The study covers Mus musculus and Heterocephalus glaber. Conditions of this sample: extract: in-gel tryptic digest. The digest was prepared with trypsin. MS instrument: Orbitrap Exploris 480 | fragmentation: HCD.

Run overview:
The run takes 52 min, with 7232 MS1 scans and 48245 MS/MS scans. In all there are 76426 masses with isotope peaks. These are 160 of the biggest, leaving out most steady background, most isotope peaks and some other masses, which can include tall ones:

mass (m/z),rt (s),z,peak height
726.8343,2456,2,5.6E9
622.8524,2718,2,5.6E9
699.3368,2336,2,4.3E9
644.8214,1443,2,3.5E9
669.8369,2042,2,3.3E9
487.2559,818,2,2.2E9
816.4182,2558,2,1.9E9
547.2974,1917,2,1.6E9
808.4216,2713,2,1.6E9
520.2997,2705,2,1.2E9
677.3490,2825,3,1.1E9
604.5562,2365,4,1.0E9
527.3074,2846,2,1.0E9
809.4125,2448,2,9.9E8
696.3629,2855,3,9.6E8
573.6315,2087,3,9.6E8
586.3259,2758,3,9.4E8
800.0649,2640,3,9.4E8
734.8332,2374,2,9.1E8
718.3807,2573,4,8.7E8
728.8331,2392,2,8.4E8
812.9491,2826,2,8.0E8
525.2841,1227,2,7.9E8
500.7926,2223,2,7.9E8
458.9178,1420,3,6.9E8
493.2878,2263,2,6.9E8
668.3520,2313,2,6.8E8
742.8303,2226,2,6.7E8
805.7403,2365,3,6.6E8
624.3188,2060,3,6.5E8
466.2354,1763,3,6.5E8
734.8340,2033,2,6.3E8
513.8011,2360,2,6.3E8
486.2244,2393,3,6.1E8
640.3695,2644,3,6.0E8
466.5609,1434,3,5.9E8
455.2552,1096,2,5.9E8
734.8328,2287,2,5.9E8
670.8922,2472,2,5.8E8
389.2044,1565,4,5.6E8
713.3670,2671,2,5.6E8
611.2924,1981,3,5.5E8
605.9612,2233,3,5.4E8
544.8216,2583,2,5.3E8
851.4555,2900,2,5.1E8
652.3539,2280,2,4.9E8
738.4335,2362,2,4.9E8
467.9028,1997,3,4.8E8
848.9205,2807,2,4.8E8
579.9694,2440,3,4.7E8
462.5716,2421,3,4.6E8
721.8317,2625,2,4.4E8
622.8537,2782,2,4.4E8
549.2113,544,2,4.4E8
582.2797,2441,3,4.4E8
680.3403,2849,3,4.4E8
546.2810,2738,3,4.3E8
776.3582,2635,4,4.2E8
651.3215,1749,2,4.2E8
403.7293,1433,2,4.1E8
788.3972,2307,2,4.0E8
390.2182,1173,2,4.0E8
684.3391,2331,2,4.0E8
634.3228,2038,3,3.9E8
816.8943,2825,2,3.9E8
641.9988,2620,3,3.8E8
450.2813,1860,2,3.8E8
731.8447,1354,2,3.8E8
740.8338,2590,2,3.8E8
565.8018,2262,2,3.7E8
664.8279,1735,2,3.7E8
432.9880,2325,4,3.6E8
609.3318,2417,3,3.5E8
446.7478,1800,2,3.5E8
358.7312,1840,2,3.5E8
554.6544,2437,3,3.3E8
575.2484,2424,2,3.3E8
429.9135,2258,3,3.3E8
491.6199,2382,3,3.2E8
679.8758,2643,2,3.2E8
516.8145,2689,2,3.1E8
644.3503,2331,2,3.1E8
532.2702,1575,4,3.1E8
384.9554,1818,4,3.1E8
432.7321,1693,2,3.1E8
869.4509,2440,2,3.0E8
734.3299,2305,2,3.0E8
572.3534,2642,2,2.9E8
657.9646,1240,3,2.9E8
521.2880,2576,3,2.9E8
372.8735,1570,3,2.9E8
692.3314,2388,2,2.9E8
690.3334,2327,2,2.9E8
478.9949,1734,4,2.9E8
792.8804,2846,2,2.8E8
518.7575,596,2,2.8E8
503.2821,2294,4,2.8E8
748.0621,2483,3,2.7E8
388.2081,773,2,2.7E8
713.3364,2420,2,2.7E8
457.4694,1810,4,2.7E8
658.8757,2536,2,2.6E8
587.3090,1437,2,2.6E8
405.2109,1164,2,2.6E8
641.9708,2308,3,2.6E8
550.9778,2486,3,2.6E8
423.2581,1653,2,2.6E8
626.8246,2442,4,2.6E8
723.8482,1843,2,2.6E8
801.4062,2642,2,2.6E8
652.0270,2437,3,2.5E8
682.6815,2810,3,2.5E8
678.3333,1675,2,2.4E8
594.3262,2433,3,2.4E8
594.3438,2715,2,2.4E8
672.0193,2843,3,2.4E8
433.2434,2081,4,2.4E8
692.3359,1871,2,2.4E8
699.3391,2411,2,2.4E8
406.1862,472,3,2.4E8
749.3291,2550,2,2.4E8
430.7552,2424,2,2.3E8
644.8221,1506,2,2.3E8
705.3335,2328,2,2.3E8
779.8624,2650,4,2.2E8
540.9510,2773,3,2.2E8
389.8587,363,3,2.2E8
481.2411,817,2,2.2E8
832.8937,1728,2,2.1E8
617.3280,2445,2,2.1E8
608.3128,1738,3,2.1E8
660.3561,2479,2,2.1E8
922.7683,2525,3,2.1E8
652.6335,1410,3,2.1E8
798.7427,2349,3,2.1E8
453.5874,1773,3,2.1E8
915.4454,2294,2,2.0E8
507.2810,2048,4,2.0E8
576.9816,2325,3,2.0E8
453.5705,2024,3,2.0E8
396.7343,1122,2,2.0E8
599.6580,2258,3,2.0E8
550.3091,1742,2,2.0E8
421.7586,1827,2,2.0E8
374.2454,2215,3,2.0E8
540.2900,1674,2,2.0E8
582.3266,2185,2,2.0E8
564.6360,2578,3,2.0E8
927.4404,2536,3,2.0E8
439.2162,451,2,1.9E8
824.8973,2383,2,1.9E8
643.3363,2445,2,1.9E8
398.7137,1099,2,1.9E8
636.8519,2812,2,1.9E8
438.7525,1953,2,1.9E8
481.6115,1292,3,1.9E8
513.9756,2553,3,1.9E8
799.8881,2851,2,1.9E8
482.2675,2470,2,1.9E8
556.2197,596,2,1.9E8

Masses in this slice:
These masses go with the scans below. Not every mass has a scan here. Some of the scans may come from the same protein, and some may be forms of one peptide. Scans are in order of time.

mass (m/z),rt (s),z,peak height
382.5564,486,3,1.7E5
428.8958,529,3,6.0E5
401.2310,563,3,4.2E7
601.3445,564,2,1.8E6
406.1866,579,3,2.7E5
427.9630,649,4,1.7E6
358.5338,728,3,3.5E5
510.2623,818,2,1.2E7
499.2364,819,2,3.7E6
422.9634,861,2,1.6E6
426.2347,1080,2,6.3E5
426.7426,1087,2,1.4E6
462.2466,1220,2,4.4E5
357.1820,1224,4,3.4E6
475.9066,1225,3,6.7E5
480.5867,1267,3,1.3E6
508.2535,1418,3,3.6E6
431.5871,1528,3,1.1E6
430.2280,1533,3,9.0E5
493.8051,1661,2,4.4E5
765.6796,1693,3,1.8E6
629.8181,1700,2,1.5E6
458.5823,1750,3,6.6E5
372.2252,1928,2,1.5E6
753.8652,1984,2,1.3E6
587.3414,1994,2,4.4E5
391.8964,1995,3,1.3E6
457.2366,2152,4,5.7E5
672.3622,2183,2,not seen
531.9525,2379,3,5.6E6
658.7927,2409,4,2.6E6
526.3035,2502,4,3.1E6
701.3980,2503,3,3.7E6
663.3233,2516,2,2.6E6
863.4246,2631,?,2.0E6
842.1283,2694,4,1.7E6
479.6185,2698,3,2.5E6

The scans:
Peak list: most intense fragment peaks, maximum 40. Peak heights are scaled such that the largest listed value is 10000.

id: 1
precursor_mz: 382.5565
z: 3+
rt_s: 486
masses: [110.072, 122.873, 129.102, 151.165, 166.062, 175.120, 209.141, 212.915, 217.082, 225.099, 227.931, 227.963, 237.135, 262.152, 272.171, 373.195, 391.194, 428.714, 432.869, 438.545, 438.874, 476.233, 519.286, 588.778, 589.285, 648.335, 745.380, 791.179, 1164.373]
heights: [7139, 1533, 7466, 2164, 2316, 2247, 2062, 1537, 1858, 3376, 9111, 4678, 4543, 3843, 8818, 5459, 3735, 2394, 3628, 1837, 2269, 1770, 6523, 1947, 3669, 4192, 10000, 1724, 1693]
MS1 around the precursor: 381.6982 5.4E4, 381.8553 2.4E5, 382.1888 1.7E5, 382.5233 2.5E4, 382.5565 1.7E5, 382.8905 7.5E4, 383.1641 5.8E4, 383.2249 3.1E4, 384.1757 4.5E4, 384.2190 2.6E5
Putative peptide: no reliable match

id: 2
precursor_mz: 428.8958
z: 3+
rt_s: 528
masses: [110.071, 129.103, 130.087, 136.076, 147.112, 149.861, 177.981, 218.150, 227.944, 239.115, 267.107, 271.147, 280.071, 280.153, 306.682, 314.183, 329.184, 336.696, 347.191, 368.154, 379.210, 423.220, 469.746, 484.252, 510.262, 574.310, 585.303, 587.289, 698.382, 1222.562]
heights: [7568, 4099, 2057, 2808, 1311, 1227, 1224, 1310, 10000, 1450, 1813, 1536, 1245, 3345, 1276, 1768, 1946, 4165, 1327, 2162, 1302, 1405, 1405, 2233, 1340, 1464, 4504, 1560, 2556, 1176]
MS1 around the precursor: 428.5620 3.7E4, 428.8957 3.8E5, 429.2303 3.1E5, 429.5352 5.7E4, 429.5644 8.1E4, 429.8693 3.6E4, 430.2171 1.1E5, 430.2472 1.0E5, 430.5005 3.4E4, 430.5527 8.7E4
Putative peptide: HKGTYLTHEAK
Chance of being right: 0.99
Matched peaks: H immonium at 110.071 | y1-18 at 129.103 | y1-17 at 130.087 | Y immonium at 136.076 | y1 at 147.112 | y2 at 218.150 | int(TH) at 239.115 | int(HE) at 267.107 | y3-18 at 329.184 | y3 at 347.191 | int(THE) at 368.154 | precursor-17^3+ at 423.220 | b8^2+ at 469.746 | y4 at 484.252 | y9^2+ at 510.262 | y10^2+ at 574.310 | y5 at 585.303 | b5 at 587.289 | y6 at 698.382

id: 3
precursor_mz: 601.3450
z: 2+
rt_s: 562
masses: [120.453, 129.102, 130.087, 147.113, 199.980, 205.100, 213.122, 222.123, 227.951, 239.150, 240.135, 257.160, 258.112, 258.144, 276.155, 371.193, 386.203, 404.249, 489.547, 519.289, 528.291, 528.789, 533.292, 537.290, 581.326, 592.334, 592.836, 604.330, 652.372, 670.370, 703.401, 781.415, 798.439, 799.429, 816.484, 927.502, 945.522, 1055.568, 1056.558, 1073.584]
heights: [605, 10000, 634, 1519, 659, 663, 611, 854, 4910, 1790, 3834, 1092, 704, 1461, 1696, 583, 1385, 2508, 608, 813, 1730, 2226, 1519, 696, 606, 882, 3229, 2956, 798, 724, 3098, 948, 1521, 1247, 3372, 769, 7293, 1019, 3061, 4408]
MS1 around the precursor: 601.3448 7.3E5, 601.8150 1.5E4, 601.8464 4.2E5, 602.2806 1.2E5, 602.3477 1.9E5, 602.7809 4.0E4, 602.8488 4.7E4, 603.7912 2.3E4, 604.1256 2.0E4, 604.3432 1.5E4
Putative peptide: KQEIVAEKEK
Chance of being right: 0.99
Matched peaks: y1-18 at 129.102 | y1-17 at 130.087 | y1 at 147.113 | b2-18 at 239.150 | b2-17 at 240.135 | b2 at 257.160 | y2-18 at 258.144 | y2 at 276.155 | int(QEI) at 371.193 | b3 at 386.203 | y3 at 404.249 | b9-18^2+ at 519.289 | b9^2+ at 528.291 | y9-17^2+ at 528.789 | y4 at 533.292 | y9^2+ at 537.290 | b5-17 at 581.326 | precursor-18^2+ at 592.334 | precursor-17^2+ at 592.836 | y5 at 604.330 | b6-17 at 652.372 | y6 at 703.401 | b7-17 at 781.415 | b7 at 798.439 | y7 at 816.484 | y8-18 at 927.502 | y8 at 945.522 | b9 at 1055.568 | y9-17 at 1056.558 | y9 at 1073.584

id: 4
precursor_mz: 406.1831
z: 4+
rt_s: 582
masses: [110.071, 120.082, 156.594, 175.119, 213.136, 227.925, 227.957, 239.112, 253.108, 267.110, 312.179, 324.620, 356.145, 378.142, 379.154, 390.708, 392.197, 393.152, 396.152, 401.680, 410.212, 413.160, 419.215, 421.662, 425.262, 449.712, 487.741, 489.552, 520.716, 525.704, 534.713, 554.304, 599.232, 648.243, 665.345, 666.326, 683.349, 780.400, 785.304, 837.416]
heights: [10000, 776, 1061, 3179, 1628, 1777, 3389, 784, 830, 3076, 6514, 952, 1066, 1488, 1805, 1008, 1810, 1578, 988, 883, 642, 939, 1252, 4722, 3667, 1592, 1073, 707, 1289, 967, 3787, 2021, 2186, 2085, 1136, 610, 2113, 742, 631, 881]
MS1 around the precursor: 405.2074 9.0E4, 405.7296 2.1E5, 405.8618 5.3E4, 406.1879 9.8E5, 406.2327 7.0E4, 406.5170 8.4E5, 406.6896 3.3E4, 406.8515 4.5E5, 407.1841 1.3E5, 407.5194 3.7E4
Putative peptide: HEEHDHGPEELHR
Chance of being right: 0.99
Matched peaks: H immonium at 110.071 | y2^2+ at 156.594 | y1 at 175.119 | y3^2+ at 213.136 | a2 at 239.112 | b2 at 267.110 | y2 at 312.179 | b5^2+ at 324.620 | int(PEE) at 356.145 | b3-18 at 378.142 | y6^2+ at 390.708 | b6^2+ at 393.152 | b3 at 396.152 | precursor-18^4+ at 401.680 | y7-18^2+ at 410.212 | y7^2+ at 419.215 | b7^2+ at 421.662 | y3 at 425.262 | y8^2+ at 487.741 | b9-18^2+ at 525.704 | b9^2+ at 534.713 | y4 at 554.304 | b10^2+ at 599.232 | b5 at 648.243 | y5-18 at 665.345 | y5-17 at 666.326 | y5 at 683.349 | y6 at 780.400 | b6 at 785.304 | y7 at 837.416

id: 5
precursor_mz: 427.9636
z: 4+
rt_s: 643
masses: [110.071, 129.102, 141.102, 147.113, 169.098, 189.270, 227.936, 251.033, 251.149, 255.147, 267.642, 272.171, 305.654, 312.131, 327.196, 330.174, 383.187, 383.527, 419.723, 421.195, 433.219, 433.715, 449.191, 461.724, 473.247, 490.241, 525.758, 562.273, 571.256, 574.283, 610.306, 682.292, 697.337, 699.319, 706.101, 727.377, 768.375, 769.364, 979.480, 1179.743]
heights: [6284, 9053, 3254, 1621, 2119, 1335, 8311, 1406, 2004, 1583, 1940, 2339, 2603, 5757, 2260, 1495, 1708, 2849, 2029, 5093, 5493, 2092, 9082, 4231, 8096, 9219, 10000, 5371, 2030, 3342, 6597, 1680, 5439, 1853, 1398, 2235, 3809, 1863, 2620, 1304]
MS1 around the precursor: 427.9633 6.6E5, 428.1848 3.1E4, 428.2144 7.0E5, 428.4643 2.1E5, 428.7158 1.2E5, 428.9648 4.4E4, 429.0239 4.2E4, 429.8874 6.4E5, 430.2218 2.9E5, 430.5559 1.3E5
Putative peptide: SSHHLPAGGPASHSNPR
Chance of being right: 0.99
Matched peaks: H immonium at 110.071 | int(PA-28) at 141.102 | int(PA) at 169.098 | int(HL) at 251.149 | y2-17 at 255.147 | y2 at 272.171 | y5^2+ at 305.654 | b3 at 312.131 | y12^3+ at 383.187 | a4 at 421.195 | y8^2+ at 433.219 | b4 at 449.191 | y9^2+ at 461.724 | y4 at 473.247 | y10^2+ at 490.241 | y11^2+ at 525.758 | b5 at 562.273 | y12^2+ at 574.283 | y5 at 610.306 | y6 at 697.337 | y7 at 768.375 | b8-18 at 769.364 | y10 at 979.480

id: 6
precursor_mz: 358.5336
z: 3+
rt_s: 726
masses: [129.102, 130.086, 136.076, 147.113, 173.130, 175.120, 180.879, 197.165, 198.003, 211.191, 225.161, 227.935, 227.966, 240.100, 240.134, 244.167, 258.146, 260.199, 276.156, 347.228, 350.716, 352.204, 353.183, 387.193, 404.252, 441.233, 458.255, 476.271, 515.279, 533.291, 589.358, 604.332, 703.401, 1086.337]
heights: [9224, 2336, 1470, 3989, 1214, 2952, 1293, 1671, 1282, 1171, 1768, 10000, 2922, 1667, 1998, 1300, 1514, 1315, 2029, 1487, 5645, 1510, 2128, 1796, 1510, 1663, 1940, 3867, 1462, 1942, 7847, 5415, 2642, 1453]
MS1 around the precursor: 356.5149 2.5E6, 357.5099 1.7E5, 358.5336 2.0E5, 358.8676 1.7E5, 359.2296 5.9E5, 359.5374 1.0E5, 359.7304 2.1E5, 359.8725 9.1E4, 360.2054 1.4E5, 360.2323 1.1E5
Compared with scan 3, this peptide measures about 128.10 Da lighter. The peaks in common include scan 3's y1, y2, y3, y4, y5 and y6.
Putative peptide: QEIVAEKEK
Chance of being right: 0.99
Matched peaks: y1-18 at 129.102 | y1-17 at 130.086 | y1 at 147.113 | b2-18 at 240.100 | y2-18 at 258.146 | y2 at 276.156 | y6^2+ at 352.204 | b3-18 at 353.183 | y3 at 404.252 | y4-18 at 515.279 | y4 at 533.291 | y5 at 604.332 | y6 at 703.401

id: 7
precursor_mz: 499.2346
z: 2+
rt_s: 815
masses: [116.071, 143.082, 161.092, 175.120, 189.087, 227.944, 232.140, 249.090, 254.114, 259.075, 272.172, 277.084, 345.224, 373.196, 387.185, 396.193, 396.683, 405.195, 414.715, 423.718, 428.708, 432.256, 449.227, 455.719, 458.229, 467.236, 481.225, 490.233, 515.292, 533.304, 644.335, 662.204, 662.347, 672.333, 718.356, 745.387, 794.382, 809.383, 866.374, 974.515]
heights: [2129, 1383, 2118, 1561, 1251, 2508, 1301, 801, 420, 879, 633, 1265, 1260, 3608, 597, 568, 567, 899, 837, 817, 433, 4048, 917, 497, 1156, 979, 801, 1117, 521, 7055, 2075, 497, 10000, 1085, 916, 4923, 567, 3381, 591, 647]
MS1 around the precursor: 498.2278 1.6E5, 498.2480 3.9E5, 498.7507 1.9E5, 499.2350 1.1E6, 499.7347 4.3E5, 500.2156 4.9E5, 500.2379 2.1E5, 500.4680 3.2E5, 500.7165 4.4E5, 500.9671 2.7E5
Putative peptide: STM[+15.9949]ETSLGR
Chance of being right: 0.99
Matched peaks: a2 at 161.092 | y1 at 175.120 | b2 at 189.087 | y2 at 232.140 | int(TM[+15.9949]) at 249.090 | int(M[+15.9949]E-18) at 259.075 | int(M[+15.9949]E) at 277.084 | y3 at 345.224 | y7-64^2+ at 373.196 | y7-18^2+ at 396.193 | y7-17^2+ at 396.683 | y7^2+ at 405.195 | y8-64^2+ at 423.718 | y4 at 432.256 | y8^2+ at 455.719 | precursor-64^2+ at 467.236 | precursor-18^2+ at 490.233 | y5-18 at 515.292 | y5 at 533.304 | y6-18 at 644.335 | y6 at 662.347 | y7-64 at 745.387 | y7 at 809.383

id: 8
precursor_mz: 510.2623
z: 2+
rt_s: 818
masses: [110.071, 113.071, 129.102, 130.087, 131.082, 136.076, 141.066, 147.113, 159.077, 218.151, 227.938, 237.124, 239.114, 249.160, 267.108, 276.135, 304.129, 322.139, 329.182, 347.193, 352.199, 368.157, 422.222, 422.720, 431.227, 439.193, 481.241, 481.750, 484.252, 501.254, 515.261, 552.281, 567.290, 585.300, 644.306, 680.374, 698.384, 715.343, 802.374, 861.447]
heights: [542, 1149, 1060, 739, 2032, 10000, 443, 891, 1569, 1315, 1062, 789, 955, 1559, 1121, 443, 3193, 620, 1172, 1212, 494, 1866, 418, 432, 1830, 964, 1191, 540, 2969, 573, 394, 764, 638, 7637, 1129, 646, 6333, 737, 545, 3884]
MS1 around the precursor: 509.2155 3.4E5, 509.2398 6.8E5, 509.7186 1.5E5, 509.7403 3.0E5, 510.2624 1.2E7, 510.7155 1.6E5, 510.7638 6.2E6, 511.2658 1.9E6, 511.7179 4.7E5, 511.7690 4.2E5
Against scan 2, this peptide measures about 265.16 Da lighter. Shared peaks include that scan's y1, y2, y3, y4, y5 and y6. Shifted by that mass: that scan's b5 to 322.139 (b3 here).
Putative peptide: GTYLTHEAK
Chance of being right: 0.99
Matched peaks: H immonium at 110.071 | y1-18 at 129.102 | y1-17 at 130.087 | a2 at 131.082 | Y immonium at 136.076 | b2-18 at 141.066 | y1 at 147.113 | b2 at 159.077 | y2 at 218.151 | int(TH) at 239.114 | int(HE) at 267.108 | b3-18 at 304.129 | b3 at 322.139 | y3-18 at 329.182 | y3 at 347.193 | int(LTH) at 352.199 | int(THE) at 368.157 | y7-18^2+ at 422.222 | y7-18^2+ isotope at 422.720 | y7^2+ at 431.227 | int(THEA) at 439.193 | int(LTHE) at 481.241 | y8^2+ at 481.750 | y4 at 484.252 | precursor-18^2+ at 501.254 | int(YLTH) at 515.261 | y5-18 at 567.290 | y5 at 585.300 | y6-18 at 680.374 | y6 at 698.384 | b7 at 802.374 | y7 at 861.447

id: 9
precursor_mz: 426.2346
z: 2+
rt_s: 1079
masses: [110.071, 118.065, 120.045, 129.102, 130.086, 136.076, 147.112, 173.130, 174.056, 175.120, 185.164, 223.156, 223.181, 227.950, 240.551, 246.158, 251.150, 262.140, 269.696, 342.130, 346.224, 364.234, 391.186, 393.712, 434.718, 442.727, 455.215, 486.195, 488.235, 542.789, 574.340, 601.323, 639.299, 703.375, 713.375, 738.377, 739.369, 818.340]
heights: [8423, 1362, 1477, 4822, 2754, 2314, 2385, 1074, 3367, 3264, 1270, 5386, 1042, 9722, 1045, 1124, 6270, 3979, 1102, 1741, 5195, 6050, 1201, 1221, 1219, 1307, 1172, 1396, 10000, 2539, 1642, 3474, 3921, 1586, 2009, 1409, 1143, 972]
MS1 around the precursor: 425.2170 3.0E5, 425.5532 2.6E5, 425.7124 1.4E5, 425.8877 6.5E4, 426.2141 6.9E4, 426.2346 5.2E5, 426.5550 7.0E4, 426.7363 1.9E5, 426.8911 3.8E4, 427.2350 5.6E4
Putative peptide: HLIPEDK
Chance of being right: 0.90
Matched peaks: H immonium at 110.071 | y1-18 at 129.102 | y1-17 at 130.086 | y1 at 147.112 | a2 at 223.156 | b2 at 251.150 | y2 at 262.140 | int(PED) at 342.130 | b3-18 at 346.224 | b3 at 364.234 | y3 at 391.186 | int(IPED) at 455.215 | y4 at 488.235 | y5 at 601.323

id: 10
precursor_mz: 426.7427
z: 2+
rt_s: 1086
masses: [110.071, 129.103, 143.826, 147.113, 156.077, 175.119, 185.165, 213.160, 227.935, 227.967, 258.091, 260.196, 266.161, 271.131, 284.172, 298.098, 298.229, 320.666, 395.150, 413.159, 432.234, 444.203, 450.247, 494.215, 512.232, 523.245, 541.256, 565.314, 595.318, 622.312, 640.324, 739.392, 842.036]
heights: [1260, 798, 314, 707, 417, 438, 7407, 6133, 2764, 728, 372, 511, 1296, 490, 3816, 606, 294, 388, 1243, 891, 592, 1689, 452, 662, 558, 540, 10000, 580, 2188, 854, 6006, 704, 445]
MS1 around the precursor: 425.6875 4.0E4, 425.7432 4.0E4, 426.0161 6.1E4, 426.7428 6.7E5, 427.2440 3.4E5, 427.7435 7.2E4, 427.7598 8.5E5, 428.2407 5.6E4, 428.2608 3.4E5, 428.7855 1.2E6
Putative peptide: LVVPC[+57.0215]HK
Chance of being right: 0.99
Matched peaks: H immonium at 110.071 | y1-18 at 129.103 | y1 at 147.113 | a2 at 185.165 | b2 at 213.160 | int(PC[+57.0215]) at 258.091 | y2-18 at 266.161 | y4^2+ at 271.131 | y2 at 284.172 | int(C[+57.0215]H) at 298.098 | y5^2+ at 320.666 | int(PC[+57.0215]H) at 395.150 | y3 at 444.203 | int(VPC[+57.0215]H) at 494.215 | y4-18 at 523.245 | y4 at 541.256 | y5 at 640.324 | y6 at 739.392

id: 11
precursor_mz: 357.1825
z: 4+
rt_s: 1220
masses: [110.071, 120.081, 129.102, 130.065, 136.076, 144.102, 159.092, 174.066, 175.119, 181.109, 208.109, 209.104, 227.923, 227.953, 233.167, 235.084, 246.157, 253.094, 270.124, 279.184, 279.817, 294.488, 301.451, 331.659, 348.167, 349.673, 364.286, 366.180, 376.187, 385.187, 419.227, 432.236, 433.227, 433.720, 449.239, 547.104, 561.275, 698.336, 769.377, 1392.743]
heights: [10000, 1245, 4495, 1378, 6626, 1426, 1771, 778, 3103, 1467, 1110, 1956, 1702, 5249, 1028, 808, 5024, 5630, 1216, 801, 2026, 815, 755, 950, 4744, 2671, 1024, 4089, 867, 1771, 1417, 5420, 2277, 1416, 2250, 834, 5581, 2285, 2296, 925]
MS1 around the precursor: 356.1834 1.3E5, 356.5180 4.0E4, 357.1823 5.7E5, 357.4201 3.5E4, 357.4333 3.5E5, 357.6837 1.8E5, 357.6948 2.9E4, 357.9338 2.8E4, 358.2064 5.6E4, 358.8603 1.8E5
Putative peptide: HDLYKAHEWAR
Chance of being right: 0.99
Matched peaks: H immonium at 110.071 | Y immonium at 136.076 | W immonium at 159.092 | y1 at 175.119 | int(AH-28) at 181.109 | y3-17^2+ at 208.109 | int(AH) at 209.104 | b2-18 at 235.084 | y2 at 246.157 | b2 at 253.094 | b3-18 at 348.167 | y5^2+ at 349.673 | b3 at 366.180 | y6-18^2+ at 376.187 | y6^2+ at 385.187 | y3 at 432.236 | y7^2+ at 449.239 | y4 at 561.275 | y5 at 698.336 | y6 at 769.377

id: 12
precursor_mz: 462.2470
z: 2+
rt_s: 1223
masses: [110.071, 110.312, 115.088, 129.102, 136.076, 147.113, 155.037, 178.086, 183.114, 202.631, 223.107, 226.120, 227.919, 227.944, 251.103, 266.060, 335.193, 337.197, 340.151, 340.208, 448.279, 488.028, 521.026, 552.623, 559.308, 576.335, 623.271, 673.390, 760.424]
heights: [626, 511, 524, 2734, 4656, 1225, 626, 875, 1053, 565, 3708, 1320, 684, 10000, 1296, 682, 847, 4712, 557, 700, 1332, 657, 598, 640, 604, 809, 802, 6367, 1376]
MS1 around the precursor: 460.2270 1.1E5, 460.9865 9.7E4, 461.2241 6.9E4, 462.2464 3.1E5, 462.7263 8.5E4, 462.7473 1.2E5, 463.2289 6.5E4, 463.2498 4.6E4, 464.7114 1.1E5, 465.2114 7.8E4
Putative peptide: YSPQLSTK
Chance of being right: 0.99
Matched peaks: y1-18 at 129.102 | Y immonium at 136.076 | y1 at 147.113 | a2 at 223.107 | int(PQ) at 226.120 | b2 at 251.103 | y3 at 335.193 | y6^2+ at 337.197 | y4 at 448.279 | y5-17 at 559.308 | y5 at 576.335 | y6 at 673.390 | y7 at 760.424

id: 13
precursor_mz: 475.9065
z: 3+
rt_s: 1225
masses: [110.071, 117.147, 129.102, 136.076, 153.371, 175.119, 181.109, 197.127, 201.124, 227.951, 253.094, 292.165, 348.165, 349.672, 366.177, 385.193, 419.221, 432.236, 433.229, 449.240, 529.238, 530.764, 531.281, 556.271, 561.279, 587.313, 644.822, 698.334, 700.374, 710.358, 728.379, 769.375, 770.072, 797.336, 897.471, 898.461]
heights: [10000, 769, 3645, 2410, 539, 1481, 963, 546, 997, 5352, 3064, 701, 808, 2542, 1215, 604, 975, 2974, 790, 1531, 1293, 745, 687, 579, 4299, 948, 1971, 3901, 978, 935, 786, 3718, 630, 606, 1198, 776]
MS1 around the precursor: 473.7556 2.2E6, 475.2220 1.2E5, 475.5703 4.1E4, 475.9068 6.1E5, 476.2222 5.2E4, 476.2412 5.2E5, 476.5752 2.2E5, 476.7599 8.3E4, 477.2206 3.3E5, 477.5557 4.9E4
Same neutral mass as scan 11, at another charge and at about the same time. Recurring here: scan 11's y1, y3, y4, y5, y5^2+, y6, y6^2+ and y7^2+.
Putative peptide: HDLYKAHEWAR
Chance of being right: 0.99
Matched peaks: H immonium at 110.071 | Y immonium at 136.076 | y1 at 175.119 | b2 at 253.094 | int(YK) at 292.165 | b3-18 at 348.165 | y5^2+ at 349.672 | b3 at 366.177 | y6^2+ at 385.193 | y3 at 432.236 | y7^2+ at 449.240 | b4 at 529.238 | y8^2+ at 530.764 | y4 at 561.279 | y9^2+ at 587.313 | y10^2+ at 644.822 | y5 at 698.334 | a6 at 700.374 | b6-18 at 710.358 | b6 at 728.379 | y6 at 769.375 | y7 at 897.471

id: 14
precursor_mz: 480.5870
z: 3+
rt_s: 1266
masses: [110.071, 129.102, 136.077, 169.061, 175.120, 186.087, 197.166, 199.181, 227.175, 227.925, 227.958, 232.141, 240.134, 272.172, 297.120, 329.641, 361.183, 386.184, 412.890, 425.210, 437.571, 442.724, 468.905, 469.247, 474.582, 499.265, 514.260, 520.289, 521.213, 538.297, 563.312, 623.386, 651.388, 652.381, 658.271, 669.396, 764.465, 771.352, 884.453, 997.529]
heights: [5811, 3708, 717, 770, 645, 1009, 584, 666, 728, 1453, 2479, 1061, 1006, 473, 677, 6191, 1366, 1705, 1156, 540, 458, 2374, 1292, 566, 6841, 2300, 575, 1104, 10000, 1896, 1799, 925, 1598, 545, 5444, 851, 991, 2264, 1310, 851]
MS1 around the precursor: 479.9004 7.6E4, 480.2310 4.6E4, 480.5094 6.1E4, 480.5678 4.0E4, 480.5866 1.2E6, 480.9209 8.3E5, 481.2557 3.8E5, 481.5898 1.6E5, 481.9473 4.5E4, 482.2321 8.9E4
Putative peptide: EGQKLLLHC[+57.0215]EGR
Chance of being right: 0.99
Matched peaks: H immonium at 110.071 | b2-18 at 169.061 | y1 at 175.120 | int(GQ) at 186.087 | int(LL-28) at 199.181 | int(LL) at 227.175 | y2 at 232.141 | b3-18 at 297.120 | y5^2+ at 329.641 | y3 at 361.183 | y6^2+ at 386.184 | b4-18 at 425.210 | y11^3+ at 437.571 | y7^2+ at 442.724 | precursor-18^3+ at 474.582 | y8^2+ at 499.265 | y4 at 521.213 | b5-18 at 538.297 | y9^2+ at 563.312 | b6-18 at 651.388 | y5 at 658.271 | b6 at 669.396 | b7-18 at 764.465 | y6 at 771.352 | y7 at 884.453 | y8 at 997.529

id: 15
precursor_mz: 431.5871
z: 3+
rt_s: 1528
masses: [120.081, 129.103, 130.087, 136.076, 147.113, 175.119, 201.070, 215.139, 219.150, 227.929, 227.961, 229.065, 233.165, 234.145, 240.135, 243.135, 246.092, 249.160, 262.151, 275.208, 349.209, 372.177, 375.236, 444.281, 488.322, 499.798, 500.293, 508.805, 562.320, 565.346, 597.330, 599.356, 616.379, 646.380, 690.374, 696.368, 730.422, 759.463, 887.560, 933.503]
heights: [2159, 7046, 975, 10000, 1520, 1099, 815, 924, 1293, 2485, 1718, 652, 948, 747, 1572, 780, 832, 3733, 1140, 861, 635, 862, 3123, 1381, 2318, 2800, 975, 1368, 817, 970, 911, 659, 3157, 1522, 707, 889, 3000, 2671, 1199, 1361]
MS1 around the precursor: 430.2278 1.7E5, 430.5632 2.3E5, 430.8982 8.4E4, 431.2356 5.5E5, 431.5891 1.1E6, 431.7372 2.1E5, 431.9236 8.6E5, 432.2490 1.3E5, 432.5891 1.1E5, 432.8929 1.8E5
Putative peptide: YIEKLEEIKK
Chance of being right: 0.99
Matched peaks: y1-18 at 129.103 | y1-17 at 130.087 | Y immonium at 136.076 | y1 at 147.113 | int(IE-28) at 215.139 | int(IE) at 243.135 | a2 at 249.160 | y2 at 275.208 | int(LEE) at 372.177 | y7^2+ at 444.281 | y8-18^2+ at 499.798 | y8-17^2+ at 500.293 | y8^2+ at 508.805 | y9^2+ at 565.346 | y5 at 646.380 | y6 at 759.463 | y7 at 887.560
Another precursor seems to contribute: MNQLLSR (2+, m/z 431.23): y1 at 175.119 | b2 at 246.092 | y2 at 262.151 | y3 at 375.236 | y4 at 488.322 | y5 at 616.379 | y6 at 730.422

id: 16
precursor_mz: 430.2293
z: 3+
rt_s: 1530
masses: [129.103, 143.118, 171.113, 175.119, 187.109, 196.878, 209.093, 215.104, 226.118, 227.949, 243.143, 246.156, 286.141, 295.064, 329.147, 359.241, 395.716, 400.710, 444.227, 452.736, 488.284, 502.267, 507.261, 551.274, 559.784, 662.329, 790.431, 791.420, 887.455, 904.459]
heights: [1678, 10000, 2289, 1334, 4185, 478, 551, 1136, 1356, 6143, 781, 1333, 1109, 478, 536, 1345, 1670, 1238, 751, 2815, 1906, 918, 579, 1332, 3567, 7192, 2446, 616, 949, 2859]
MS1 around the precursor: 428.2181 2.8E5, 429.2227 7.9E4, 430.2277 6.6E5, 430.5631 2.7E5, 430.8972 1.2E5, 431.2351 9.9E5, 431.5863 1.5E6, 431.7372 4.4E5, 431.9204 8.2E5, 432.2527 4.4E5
Putative peptide: GLDVNKC[+71.0371]EIAR
Chance of being right: 0.90
Matched peaks: a2 at 143.118 | b2 at 171.113 | y1 at 175.119 | int(DV-28) at 187.109 | int(DV) at 215.104 | int(NK) at 243.143 | y2 at 246.156 | b3 at 286.141 | int(DVN) at 329.147 | y3 at 359.241 | y6^2+ at 395.716 | y7-17^2+ at 444.227 | y7^2+ at 452.736 | y4 at 488.284 | y8^2+ at 502.267 | y9-17^2+ at 551.274 | y9^2+ at 559.784 | y5 at 662.329 | y6 at 790.431 | y7 at 904.459

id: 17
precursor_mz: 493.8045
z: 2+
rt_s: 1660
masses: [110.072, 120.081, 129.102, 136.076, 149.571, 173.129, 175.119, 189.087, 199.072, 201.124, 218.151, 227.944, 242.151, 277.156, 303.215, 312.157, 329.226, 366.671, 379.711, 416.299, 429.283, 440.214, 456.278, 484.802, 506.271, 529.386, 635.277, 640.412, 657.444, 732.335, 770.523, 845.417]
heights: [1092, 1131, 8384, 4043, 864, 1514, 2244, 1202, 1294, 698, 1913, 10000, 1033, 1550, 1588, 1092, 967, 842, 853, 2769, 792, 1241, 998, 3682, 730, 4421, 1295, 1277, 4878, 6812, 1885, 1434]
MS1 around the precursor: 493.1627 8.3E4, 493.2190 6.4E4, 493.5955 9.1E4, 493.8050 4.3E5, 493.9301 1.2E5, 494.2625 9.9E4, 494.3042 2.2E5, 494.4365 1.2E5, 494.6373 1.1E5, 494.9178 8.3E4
Putative peptide: ESLQLIKR
Chance of being right: 0.99
Matched peaks: y1 at 175.119 | a2 at 189.087 | b2-18 at 199.072 | y2 at 303.215 | b3-18 at 312.157 | y5^2+ at 329.226 | y3 at 416.299 | y7^2+ at 429.283 | b4-18 at 440.214 | precursor-18^2+ at 484.802 | y4 at 529.386 | y5-17 at 640.412 | y5 at 657.444 | y6 at 770.523

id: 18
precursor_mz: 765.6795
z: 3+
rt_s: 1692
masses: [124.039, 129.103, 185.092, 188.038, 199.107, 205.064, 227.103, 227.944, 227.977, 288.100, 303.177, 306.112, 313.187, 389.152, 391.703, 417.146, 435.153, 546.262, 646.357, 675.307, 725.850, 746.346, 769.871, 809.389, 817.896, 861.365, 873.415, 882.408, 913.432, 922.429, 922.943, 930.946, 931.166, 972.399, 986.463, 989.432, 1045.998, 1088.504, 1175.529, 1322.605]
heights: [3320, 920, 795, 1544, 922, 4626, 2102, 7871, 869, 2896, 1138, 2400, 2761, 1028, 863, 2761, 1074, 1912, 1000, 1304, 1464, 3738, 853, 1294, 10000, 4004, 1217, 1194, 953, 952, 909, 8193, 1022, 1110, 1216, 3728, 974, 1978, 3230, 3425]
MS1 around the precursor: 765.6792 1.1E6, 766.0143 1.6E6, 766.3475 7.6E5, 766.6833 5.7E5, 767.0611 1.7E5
Putative peptide: GM[+15.9949]TEPEPSKFSVQDAENEQR
Chance of being right: 0.99
Matched peaks: int(PS) at 185.092 | int(EP-28) at 199.107 | b2 at 205.064 | int(EP) at 227.103 | b3-18 at 288.100 | y2 at 303.177 | b3 at 306.112 | int(PSK) at 313.187 | b4-18 at 417.146 | b4 at 435.153 | y4 at 546.262 | int(PSKFSV) at 646.357 | y5 at 675.307 | y12^2+ at 725.850 | y6 at 746.346 | y14-17^2+ at 809.389 | y14^2+ at 817.896 | y7 at 861.365 | y15-18^2+ at 873.415 | y15^2+ at 882.408 | y16-17^2+ at 922.429 | y16^2+ at 930.946 | y8-17 at 972.399 | y17-18^2+ at 986.463 | y8 at 989.432 | y18^2+ at 1045.998 | y9 at 1088.504 | y10 at 1175.529 | y11 at 1322.605

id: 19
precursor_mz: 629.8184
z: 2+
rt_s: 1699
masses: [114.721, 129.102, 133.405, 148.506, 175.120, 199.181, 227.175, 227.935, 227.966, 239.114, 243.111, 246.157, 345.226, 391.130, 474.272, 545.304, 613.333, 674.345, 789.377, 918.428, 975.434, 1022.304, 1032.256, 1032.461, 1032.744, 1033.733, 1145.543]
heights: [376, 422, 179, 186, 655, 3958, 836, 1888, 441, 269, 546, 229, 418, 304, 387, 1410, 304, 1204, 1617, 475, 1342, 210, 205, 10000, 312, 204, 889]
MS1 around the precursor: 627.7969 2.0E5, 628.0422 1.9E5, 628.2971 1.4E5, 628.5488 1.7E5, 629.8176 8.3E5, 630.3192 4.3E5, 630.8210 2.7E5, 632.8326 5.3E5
Putative peptide: LLGGEDEAEVAR
Chance of being right: 0.99
Matched peaks: y1 at 175.120 | a2 at 199.181 | b2 at 227.175 | y2 at 246.157 | y3 at 345.226 | y4 at 474.272 | y5 at 545.304 | y6 at 674.345 | y7 at 789.377 | y8 at 918.428 | y9 at 975.434 | y10 at 1032.461 | y11 at 1145.543

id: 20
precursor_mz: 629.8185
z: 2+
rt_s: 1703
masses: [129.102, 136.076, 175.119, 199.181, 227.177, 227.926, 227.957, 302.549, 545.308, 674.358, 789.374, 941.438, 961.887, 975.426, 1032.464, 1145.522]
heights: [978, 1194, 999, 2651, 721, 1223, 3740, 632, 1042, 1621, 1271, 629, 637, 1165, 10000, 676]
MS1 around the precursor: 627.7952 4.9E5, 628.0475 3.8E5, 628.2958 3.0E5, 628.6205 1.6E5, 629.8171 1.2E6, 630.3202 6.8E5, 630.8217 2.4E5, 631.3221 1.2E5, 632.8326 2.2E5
Same precursor as scan 19 and at about the same time. Shared peaks include that scan's b2, y1, y5, y6, y7, y9, y10 and y11.
Putative peptide: LLGGEDEAEVAR
Chance of being right: 0.99
Matched peaks: y1 at 175.119 | a2 at 199.181 | b2 at 227.177 | y5 at 545.308 | y6 at 674.358 | y7 at 789.374 | y9 at 975.426 | y10 at 1032.464 | y11 at 1145.522

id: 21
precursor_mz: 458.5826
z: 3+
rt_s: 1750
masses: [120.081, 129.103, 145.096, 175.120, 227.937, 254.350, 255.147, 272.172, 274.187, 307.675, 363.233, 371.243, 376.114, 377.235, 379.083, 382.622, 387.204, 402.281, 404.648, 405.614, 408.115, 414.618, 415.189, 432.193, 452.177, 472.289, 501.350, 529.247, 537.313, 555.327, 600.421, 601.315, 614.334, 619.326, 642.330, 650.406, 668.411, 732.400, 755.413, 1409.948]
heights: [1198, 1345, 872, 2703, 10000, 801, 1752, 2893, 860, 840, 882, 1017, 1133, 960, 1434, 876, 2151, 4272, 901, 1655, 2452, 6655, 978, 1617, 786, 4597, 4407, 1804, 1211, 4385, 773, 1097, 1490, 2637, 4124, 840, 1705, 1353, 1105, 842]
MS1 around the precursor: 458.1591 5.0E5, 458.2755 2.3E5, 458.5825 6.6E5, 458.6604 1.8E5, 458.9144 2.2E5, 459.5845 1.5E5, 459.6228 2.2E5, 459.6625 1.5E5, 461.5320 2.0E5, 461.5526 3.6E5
Putative peptide: KC[+57.0215]E[+14.0157]PIIM[+15.9949]TVPR
Chance of being right: 0.85
Matched peaks: y1 at 175.120 | y2-17 at 255.147 | y2 at 272.172 | y3 at 371.243 | b3 at 432.193 | y4 at 472.289 | b4 at 529.247 | y5-64 at 555.327 | y5-18 at 601.315 | a5 at 614.334 | y5 at 619.326 | b5 at 642.330 | y6-64 at 668.411 | b6 at 755.413

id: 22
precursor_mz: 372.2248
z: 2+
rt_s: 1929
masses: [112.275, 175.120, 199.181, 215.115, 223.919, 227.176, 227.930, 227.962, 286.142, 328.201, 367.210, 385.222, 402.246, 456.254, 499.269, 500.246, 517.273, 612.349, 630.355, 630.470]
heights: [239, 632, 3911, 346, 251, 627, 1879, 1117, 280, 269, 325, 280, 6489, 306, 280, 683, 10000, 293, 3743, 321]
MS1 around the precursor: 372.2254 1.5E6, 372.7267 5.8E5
Putative peptide: LLDGLGR
Chance of being right: 0.85
Matched peaks: y1 at 175.120 | a2 at 199.181 | y2-17 at 215.115 | b2 at 227.176 | int(LDG) at 286.142 | y3-17 at 328.201 | y4-17 at 385.222 | y4 at 402.246 | y5-18 at 499.269 | y5-17 at 500.246 | y5 at 517.273 | y6-18 at 612.349 | y6 at 630.355

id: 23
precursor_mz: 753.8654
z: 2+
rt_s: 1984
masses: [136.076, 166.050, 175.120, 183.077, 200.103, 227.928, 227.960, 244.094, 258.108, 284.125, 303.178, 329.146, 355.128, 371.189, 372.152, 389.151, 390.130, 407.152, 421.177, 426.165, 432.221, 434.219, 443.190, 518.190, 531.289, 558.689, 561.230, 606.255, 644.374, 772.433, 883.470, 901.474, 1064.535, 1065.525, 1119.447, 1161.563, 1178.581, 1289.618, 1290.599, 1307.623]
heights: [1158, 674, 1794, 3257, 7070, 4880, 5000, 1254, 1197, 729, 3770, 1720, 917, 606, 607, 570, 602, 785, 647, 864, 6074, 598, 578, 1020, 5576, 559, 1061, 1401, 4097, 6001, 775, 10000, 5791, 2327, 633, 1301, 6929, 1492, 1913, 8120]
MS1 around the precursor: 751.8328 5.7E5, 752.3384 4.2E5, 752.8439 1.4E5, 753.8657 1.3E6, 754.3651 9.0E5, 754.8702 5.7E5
Putative peptide: AQENYEQLVEQR
Chance of being right: 0.99
Matched peaks: Y immonium at 136.076 | y1 at 175.120 | b2-17 at 183.077 | b2 at 200.103 | int(EN) at 244.094 | int(QE) at 258.108 | y2 at 303.178 | b3 at 329.146 | int(QEN) at 372.152 | b4-17 at 426.165 | y3 at 432.221 | b4 at 443.190 | y4 at 531.289 | b5 at 606.255 | y5 at 644.374 | y6 at 772.433 | y7-18 at 883.470 | y7 at 901.474 | y8 at 1064.535 | y9-17 at 1161.563 | y9 at 1178.581 | y10-18 at 1289.618 | y10-17 at 1290.599 | y10 at 1307.623

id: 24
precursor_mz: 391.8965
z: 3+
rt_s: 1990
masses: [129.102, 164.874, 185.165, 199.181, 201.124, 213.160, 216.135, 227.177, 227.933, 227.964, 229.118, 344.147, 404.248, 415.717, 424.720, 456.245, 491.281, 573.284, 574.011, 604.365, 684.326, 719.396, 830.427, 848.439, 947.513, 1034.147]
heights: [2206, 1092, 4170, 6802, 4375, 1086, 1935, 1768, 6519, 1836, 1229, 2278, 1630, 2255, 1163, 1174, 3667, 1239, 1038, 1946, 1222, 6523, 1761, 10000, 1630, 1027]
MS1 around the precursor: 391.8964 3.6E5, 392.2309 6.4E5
Putative peptide: LLVEDLSKEK
Chance of being right: 0.99
Matched peaks: y1-18 at 129.102 | int(LV-28) at 185.165 | a2 at 199.181 | int(LS) at 201.124 | int(LV) at 213.160 | int(SK) at 216.135 | b2 at 227.177 | int(VE) at 229.118 | int(VED) at 344.147 | y3 at 404.248 | y7-18^2+ at 415.717 | y7^2+ at 424.720 | y4 at 491.281 | y5 at 604.365 | y6 at 719.396 | y7-18 at 830.427 | y7 at 848.439 | y8 at 947.513

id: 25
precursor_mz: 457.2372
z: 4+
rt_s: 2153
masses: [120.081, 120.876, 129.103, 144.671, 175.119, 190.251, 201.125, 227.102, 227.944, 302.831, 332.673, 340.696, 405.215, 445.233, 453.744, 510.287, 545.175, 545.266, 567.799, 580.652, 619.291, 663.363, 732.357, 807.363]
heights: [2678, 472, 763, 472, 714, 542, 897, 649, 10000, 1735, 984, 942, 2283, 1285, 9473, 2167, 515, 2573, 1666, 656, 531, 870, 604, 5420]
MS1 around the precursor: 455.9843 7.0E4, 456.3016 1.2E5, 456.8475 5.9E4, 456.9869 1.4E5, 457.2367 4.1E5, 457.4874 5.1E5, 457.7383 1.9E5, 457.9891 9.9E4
Putative peptide: STRAEFDLPEYSVRR
Chance of being right: 0.99
Matched peaks: F immonium at 120.081 | y1 at 175.119 | int(PE) at 227.102 | y7^3+ at 302.831 | y5^2+ at 340.696 | y6^2+ at 405.215 | y7-17^2+ at 445.233 | y7^2+ at 453.744 | y8^2+ at 510.287 | b5 at 545.266 | y9^2+ at 567.799 | y5-17 at 663.363 | b7 at 807.363

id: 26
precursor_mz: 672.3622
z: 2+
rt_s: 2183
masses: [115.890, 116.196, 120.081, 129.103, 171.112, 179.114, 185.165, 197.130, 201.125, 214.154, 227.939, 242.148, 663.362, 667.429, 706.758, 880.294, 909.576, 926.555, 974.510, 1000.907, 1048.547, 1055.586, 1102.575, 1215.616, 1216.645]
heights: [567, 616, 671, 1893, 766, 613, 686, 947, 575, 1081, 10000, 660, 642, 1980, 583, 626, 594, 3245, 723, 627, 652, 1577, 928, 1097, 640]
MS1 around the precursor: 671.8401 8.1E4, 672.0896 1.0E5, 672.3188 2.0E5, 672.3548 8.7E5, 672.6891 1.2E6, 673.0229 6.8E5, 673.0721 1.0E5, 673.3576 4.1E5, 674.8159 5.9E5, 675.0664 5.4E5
Putative peptide: KC[+57.0215]EPIIMTVPR
Chance of being right: 0.90
Matched peaks: precursor-18^2+ at 663.362 | y8 at 926.555 | y9 at 1055.586 | y10 at 1215.616

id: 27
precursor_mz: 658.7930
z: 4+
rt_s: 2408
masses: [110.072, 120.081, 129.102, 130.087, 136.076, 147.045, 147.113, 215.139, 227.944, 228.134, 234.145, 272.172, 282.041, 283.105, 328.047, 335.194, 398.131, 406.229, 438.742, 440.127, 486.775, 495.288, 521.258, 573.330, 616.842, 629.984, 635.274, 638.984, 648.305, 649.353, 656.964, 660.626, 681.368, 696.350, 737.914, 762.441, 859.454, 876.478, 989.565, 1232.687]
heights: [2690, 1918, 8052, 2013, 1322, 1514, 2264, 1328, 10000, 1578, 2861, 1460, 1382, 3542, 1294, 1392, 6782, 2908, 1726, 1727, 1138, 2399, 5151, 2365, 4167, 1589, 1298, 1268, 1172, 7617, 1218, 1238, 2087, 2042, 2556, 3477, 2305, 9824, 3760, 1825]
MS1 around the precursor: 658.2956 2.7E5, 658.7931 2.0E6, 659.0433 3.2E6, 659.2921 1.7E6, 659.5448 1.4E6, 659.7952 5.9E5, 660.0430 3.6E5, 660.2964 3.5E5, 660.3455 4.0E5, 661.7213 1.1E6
Putative peptide: no reliable match

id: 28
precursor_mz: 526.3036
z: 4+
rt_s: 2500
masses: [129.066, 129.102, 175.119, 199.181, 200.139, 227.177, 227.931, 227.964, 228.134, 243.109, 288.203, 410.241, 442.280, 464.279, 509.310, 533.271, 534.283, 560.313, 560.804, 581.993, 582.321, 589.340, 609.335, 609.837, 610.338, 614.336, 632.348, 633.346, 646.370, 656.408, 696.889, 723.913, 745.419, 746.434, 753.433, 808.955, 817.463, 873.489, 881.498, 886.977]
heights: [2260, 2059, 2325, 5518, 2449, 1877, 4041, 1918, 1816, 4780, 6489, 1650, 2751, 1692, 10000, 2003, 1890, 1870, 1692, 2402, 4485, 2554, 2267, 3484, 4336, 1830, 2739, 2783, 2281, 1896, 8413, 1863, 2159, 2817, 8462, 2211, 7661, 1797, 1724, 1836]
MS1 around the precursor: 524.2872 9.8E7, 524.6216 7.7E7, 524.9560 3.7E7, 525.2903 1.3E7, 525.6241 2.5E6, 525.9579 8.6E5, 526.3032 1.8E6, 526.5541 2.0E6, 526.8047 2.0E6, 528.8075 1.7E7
Putative peptide: ILNQQLTNHIRDTLPGLR
Chance of being right: 0.99
Matched peaks: y1 at 175.119 | a2 at 199.181 | int(LN-28) at 200.139 | b2 at 227.177 | int(LN) at 228.134 | int(NQ) at 243.109 | y2 at 288.203 | y4 at 442.280 | y8^2+ at 464.279 | y10^2+ at 589.340 | y11^2+ at 646.370 | y6 at 656.408 | y12^2+ at 696.889 | y13^2+ at 753.433 | y14-17^2+ at 808.955 | y14^2+ at 817.463 | y15^2+ at 881.498

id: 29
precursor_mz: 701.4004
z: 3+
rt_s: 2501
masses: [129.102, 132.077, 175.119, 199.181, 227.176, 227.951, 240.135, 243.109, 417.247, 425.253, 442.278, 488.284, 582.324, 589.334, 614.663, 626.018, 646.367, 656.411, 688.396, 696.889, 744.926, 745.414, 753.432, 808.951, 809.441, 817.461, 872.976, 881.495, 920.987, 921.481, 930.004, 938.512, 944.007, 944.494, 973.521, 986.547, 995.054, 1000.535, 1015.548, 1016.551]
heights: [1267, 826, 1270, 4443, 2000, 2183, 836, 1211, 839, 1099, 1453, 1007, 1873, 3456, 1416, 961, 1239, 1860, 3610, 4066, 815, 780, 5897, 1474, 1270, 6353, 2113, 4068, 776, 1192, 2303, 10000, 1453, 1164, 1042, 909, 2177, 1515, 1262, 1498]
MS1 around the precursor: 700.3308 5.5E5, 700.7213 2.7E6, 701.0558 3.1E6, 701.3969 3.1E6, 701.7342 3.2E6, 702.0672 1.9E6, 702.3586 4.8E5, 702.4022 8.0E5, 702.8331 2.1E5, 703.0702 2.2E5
The same neutral mass as scan 28, in a different charge state and at about the same time. Recurring here: scan 28's y1, y4, y6, y11^2+, y12^2+, y13^2+, y14^2+ and y15^2+.
Putative peptide: ILNQQLTNHIRDTLPGLR
Chance of being right: 0.99
Matched peaks: y1 at 175.119 | a2 at 199.181 | b2 at 227.176 | int(NQ) at 243.109 | y4-17 at 425.253 | y4 at 442.278 | y11^2+ at 646.367 | y6 at 656.411 | y12^2+ at 696.889 | y13-17^2+ at 744.926 | y13^2+ at 753.432 | y14-17^2+ at 808.951 | y14^2+ at 817.461 | y15-17^2+ at 872.976 | y15^2+ at 881.495 | y16-17^2+ at 930.004 | y16^2+ at 938.512 | y17-17^2+ at 986.547 | y17^2+ at 995.054

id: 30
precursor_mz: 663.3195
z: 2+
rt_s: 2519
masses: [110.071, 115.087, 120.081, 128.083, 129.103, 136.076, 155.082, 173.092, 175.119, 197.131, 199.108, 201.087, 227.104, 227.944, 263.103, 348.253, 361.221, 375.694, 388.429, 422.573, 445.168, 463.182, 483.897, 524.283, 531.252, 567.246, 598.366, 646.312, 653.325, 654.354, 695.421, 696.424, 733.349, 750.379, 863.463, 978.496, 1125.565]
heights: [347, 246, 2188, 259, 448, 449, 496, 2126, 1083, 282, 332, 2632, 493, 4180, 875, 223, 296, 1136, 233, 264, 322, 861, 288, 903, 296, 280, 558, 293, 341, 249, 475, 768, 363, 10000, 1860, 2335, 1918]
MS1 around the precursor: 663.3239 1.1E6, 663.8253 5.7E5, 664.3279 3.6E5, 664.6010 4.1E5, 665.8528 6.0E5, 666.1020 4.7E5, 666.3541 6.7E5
Putative peptide: AEFDLPEYSVR
Chance of being right: 0.90
Matched peaks: F immonium at 120.081 | Y immonium at 136.076 | a2 at 173.092 | y1 at 175.119 | int(PE-28) at 199.108 | b2 at 201.087 | int(PE) at 227.104 | int(FD) at 263.103 | y3 at 361.221 | y6^2+ at 375.694 | b4-18 at 445.168 | b4 at 463.182 | y4 at 524.283 | y5 at 653.325 | y6-17 at 733.349 | y6 at 750.379 | y7 at 863.463 | y8 at 978.496 | y9 at 1125.565

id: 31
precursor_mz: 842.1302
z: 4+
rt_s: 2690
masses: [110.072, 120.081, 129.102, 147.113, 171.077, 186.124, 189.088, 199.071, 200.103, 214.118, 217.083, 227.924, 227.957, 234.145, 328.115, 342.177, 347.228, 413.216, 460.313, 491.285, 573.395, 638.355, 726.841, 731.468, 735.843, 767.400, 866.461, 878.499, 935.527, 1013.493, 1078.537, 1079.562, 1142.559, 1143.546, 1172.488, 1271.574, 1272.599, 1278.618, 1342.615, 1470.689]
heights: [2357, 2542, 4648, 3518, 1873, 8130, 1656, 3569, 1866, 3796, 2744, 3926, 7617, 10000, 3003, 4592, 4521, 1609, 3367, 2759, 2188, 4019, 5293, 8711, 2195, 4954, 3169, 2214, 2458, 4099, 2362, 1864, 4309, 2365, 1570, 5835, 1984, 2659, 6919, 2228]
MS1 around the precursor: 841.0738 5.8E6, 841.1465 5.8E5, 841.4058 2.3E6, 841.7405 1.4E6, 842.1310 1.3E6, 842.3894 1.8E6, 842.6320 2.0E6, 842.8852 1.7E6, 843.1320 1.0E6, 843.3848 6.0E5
Putative peptide: unknown
Some peaks fit a peptide that may have been co-isolated: NVQAEEM[+15.9949]VEFSSGLK (2+, m/z 842.40): y1 at 147.113 | b2 at 214.118 | b3 at 342.177 | b4 at 413.216 | y5 at 491.285 | y6 at 638.355 | y8 at 866.461 | y9 at 1013.493 | y11 at 1271.574 | y12 at 1342.615

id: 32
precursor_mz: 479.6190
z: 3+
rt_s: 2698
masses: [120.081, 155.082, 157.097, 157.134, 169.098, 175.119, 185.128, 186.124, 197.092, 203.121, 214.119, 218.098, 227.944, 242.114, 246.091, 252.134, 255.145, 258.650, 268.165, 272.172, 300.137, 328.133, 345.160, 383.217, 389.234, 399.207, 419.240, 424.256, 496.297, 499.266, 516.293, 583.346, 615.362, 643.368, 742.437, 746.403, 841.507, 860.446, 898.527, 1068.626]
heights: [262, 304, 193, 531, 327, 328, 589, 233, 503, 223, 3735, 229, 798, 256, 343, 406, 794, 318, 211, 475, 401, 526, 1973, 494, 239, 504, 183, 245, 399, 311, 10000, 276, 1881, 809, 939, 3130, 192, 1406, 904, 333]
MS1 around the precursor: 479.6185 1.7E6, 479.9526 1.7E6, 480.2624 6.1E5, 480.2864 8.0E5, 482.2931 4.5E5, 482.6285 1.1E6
Putative peptide: LASPGLGVVFLHAR
Chance of being right: 0.99
Matched peaks: F immonium at 120.081 | a2 at 157.134 | y1 at 175.119 | b2 at 185.128 | y3 at 383.217 | y11^3+ at 389.234 | y4 at 496.297 | y11^2+ at 583.346 | y5 at 643.368 | y6 at 742.437 | y7 at 841.507 | y8 at 898.527 | y10 at 1068.626

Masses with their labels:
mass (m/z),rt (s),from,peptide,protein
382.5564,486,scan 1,unknown,-
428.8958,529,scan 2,HKGTYLTHEAK,Cadm3
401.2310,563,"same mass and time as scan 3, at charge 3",KQEIVAEKEK,Coro1c
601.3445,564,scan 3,KQEIVAEKEK,Coro1c
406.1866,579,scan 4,HEEHDHGPEELHR,Slc39a10
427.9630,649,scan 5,SSHHLPAGGPASHSNPR,Cep41
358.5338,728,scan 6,QEIVAEKEK,Coro1c
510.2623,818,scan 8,GTYLTHEAK,Cadm3
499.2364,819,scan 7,STM[+15.9949]ETSLGR,Ccdc177
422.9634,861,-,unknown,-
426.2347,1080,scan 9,HLIPEDK,Slc39a10
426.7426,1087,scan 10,LVVPC[+57.0215]HK,Fyn
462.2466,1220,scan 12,YSPQLSTK,CTSD
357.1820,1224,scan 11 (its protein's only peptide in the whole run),HDLYKAHEWAR,Secernin-1 (G5BRL9) (rests on one peptide)
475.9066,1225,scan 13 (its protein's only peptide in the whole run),HDLYKAHEWAR,Secernin-1 (G5BRL9) (rests on one peptide)
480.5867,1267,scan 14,EGQKLLLHC[+57.0215]EGR,Cadm3
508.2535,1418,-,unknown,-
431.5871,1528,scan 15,YIEKLEEIKK,Cep41
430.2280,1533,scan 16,GLDVNKC[+71.0371]EIAR,Coro1c
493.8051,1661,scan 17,ESLQLIKR,Fyn
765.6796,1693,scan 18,GM[+15.9949]TEPEPSKFSVQDAENEQR,Slc39a10
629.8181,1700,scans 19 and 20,LLGGEDEAEVAR,Map1s
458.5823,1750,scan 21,KC[+57.0215]E[+14.0157]PIIM[+15.9949]TVPR,Coro1c (or a close relative)
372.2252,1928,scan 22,LLDGLGR,Map1s
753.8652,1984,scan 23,AQENYEQLVEQR,Ccdc177
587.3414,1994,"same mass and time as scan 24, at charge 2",LLVEDLSKEK,Slc39a10
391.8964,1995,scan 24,LLVEDLSKEK,Slc39a10
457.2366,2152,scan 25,STRAEFDLPEYSVRR,Sorting nexin-30 (G5BWR3)
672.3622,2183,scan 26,KC[+57.0215]EPIIMTVPR,Coro1c (or a close relative)
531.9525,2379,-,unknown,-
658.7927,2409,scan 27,unknown,-
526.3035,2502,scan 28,ILNQQLTNHIRDTLPGLR,Dnm1
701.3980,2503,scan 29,ILNQQLTNHIRDTLPGLR,Dnm1
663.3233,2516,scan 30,AEFDLPEYSVR,Sorting nexin-30 (G5BWR3)
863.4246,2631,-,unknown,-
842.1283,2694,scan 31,unknown,-
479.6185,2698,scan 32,LASPGLGVVFLHAR,Map1s

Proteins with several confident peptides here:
- Scans 2, 8 and 14: 3 peptides of Cell adhesion molecule 3 (Cadm3, Q99N28, Mus musculus). These scans cover residues 244-255 and 356-366 of its 396 residues.
- Scans 3, 6, 16, 21 and 26: 4 peptides of Coronin-1C (Coro1c, Q9WUM4, Mus musculus). These scans cover residues 205-214, 324-334 and 342-352 of its 474 residues. 1 of the peptides could also come from a close relative.
- Scans 4, 9, 18 and 24: 4 peptides of Zinc transporter ZIP10 isoform X1 (Slc39a10, A0AAX6QA25, Heterocephalus glaber). These scans cover residues 35-47, 51-70 and 393-409 of its 831 residues.
- Scans 5 and 15: 2 peptides of Centrosomal protein of 41 kDa (Cep41, A0AAX6R6V6, Heterocephalus glaber). These scans cover residues 58-67 and 363-379 of its 392 residues.
- Scans 7 and 23: 2 peptides of Coiled-coil domain-containing protein 177 (Ccdc177, A0AAX6NUS5, Heterocephalus glaber). These scans cover residues 529-549 of its 704 residues.
- Scans 10 and 17: 2 peptides of Tyrosine-protein kinase Fyn (Fyn, P39688, Mus musculus). These scans cover residues 242-248 and 269-276 of its 537 residues.
- Scans 19, 20, 22 and 32: 3 peptides of Microtubule-associated protein 1S isoform X2 (Map1s, A0AAX6SE29, Heterocephalus glaber). These scans cover residues 318-331, 337-348 and 427-433 of its 964 residues.
- Scans 25 and 30: 2 peptides of Sorting nexin-30 (GW7_09551, G5BWR3, Heterocephalus glaber). These scans cover residues 13-27 of its 333 residues.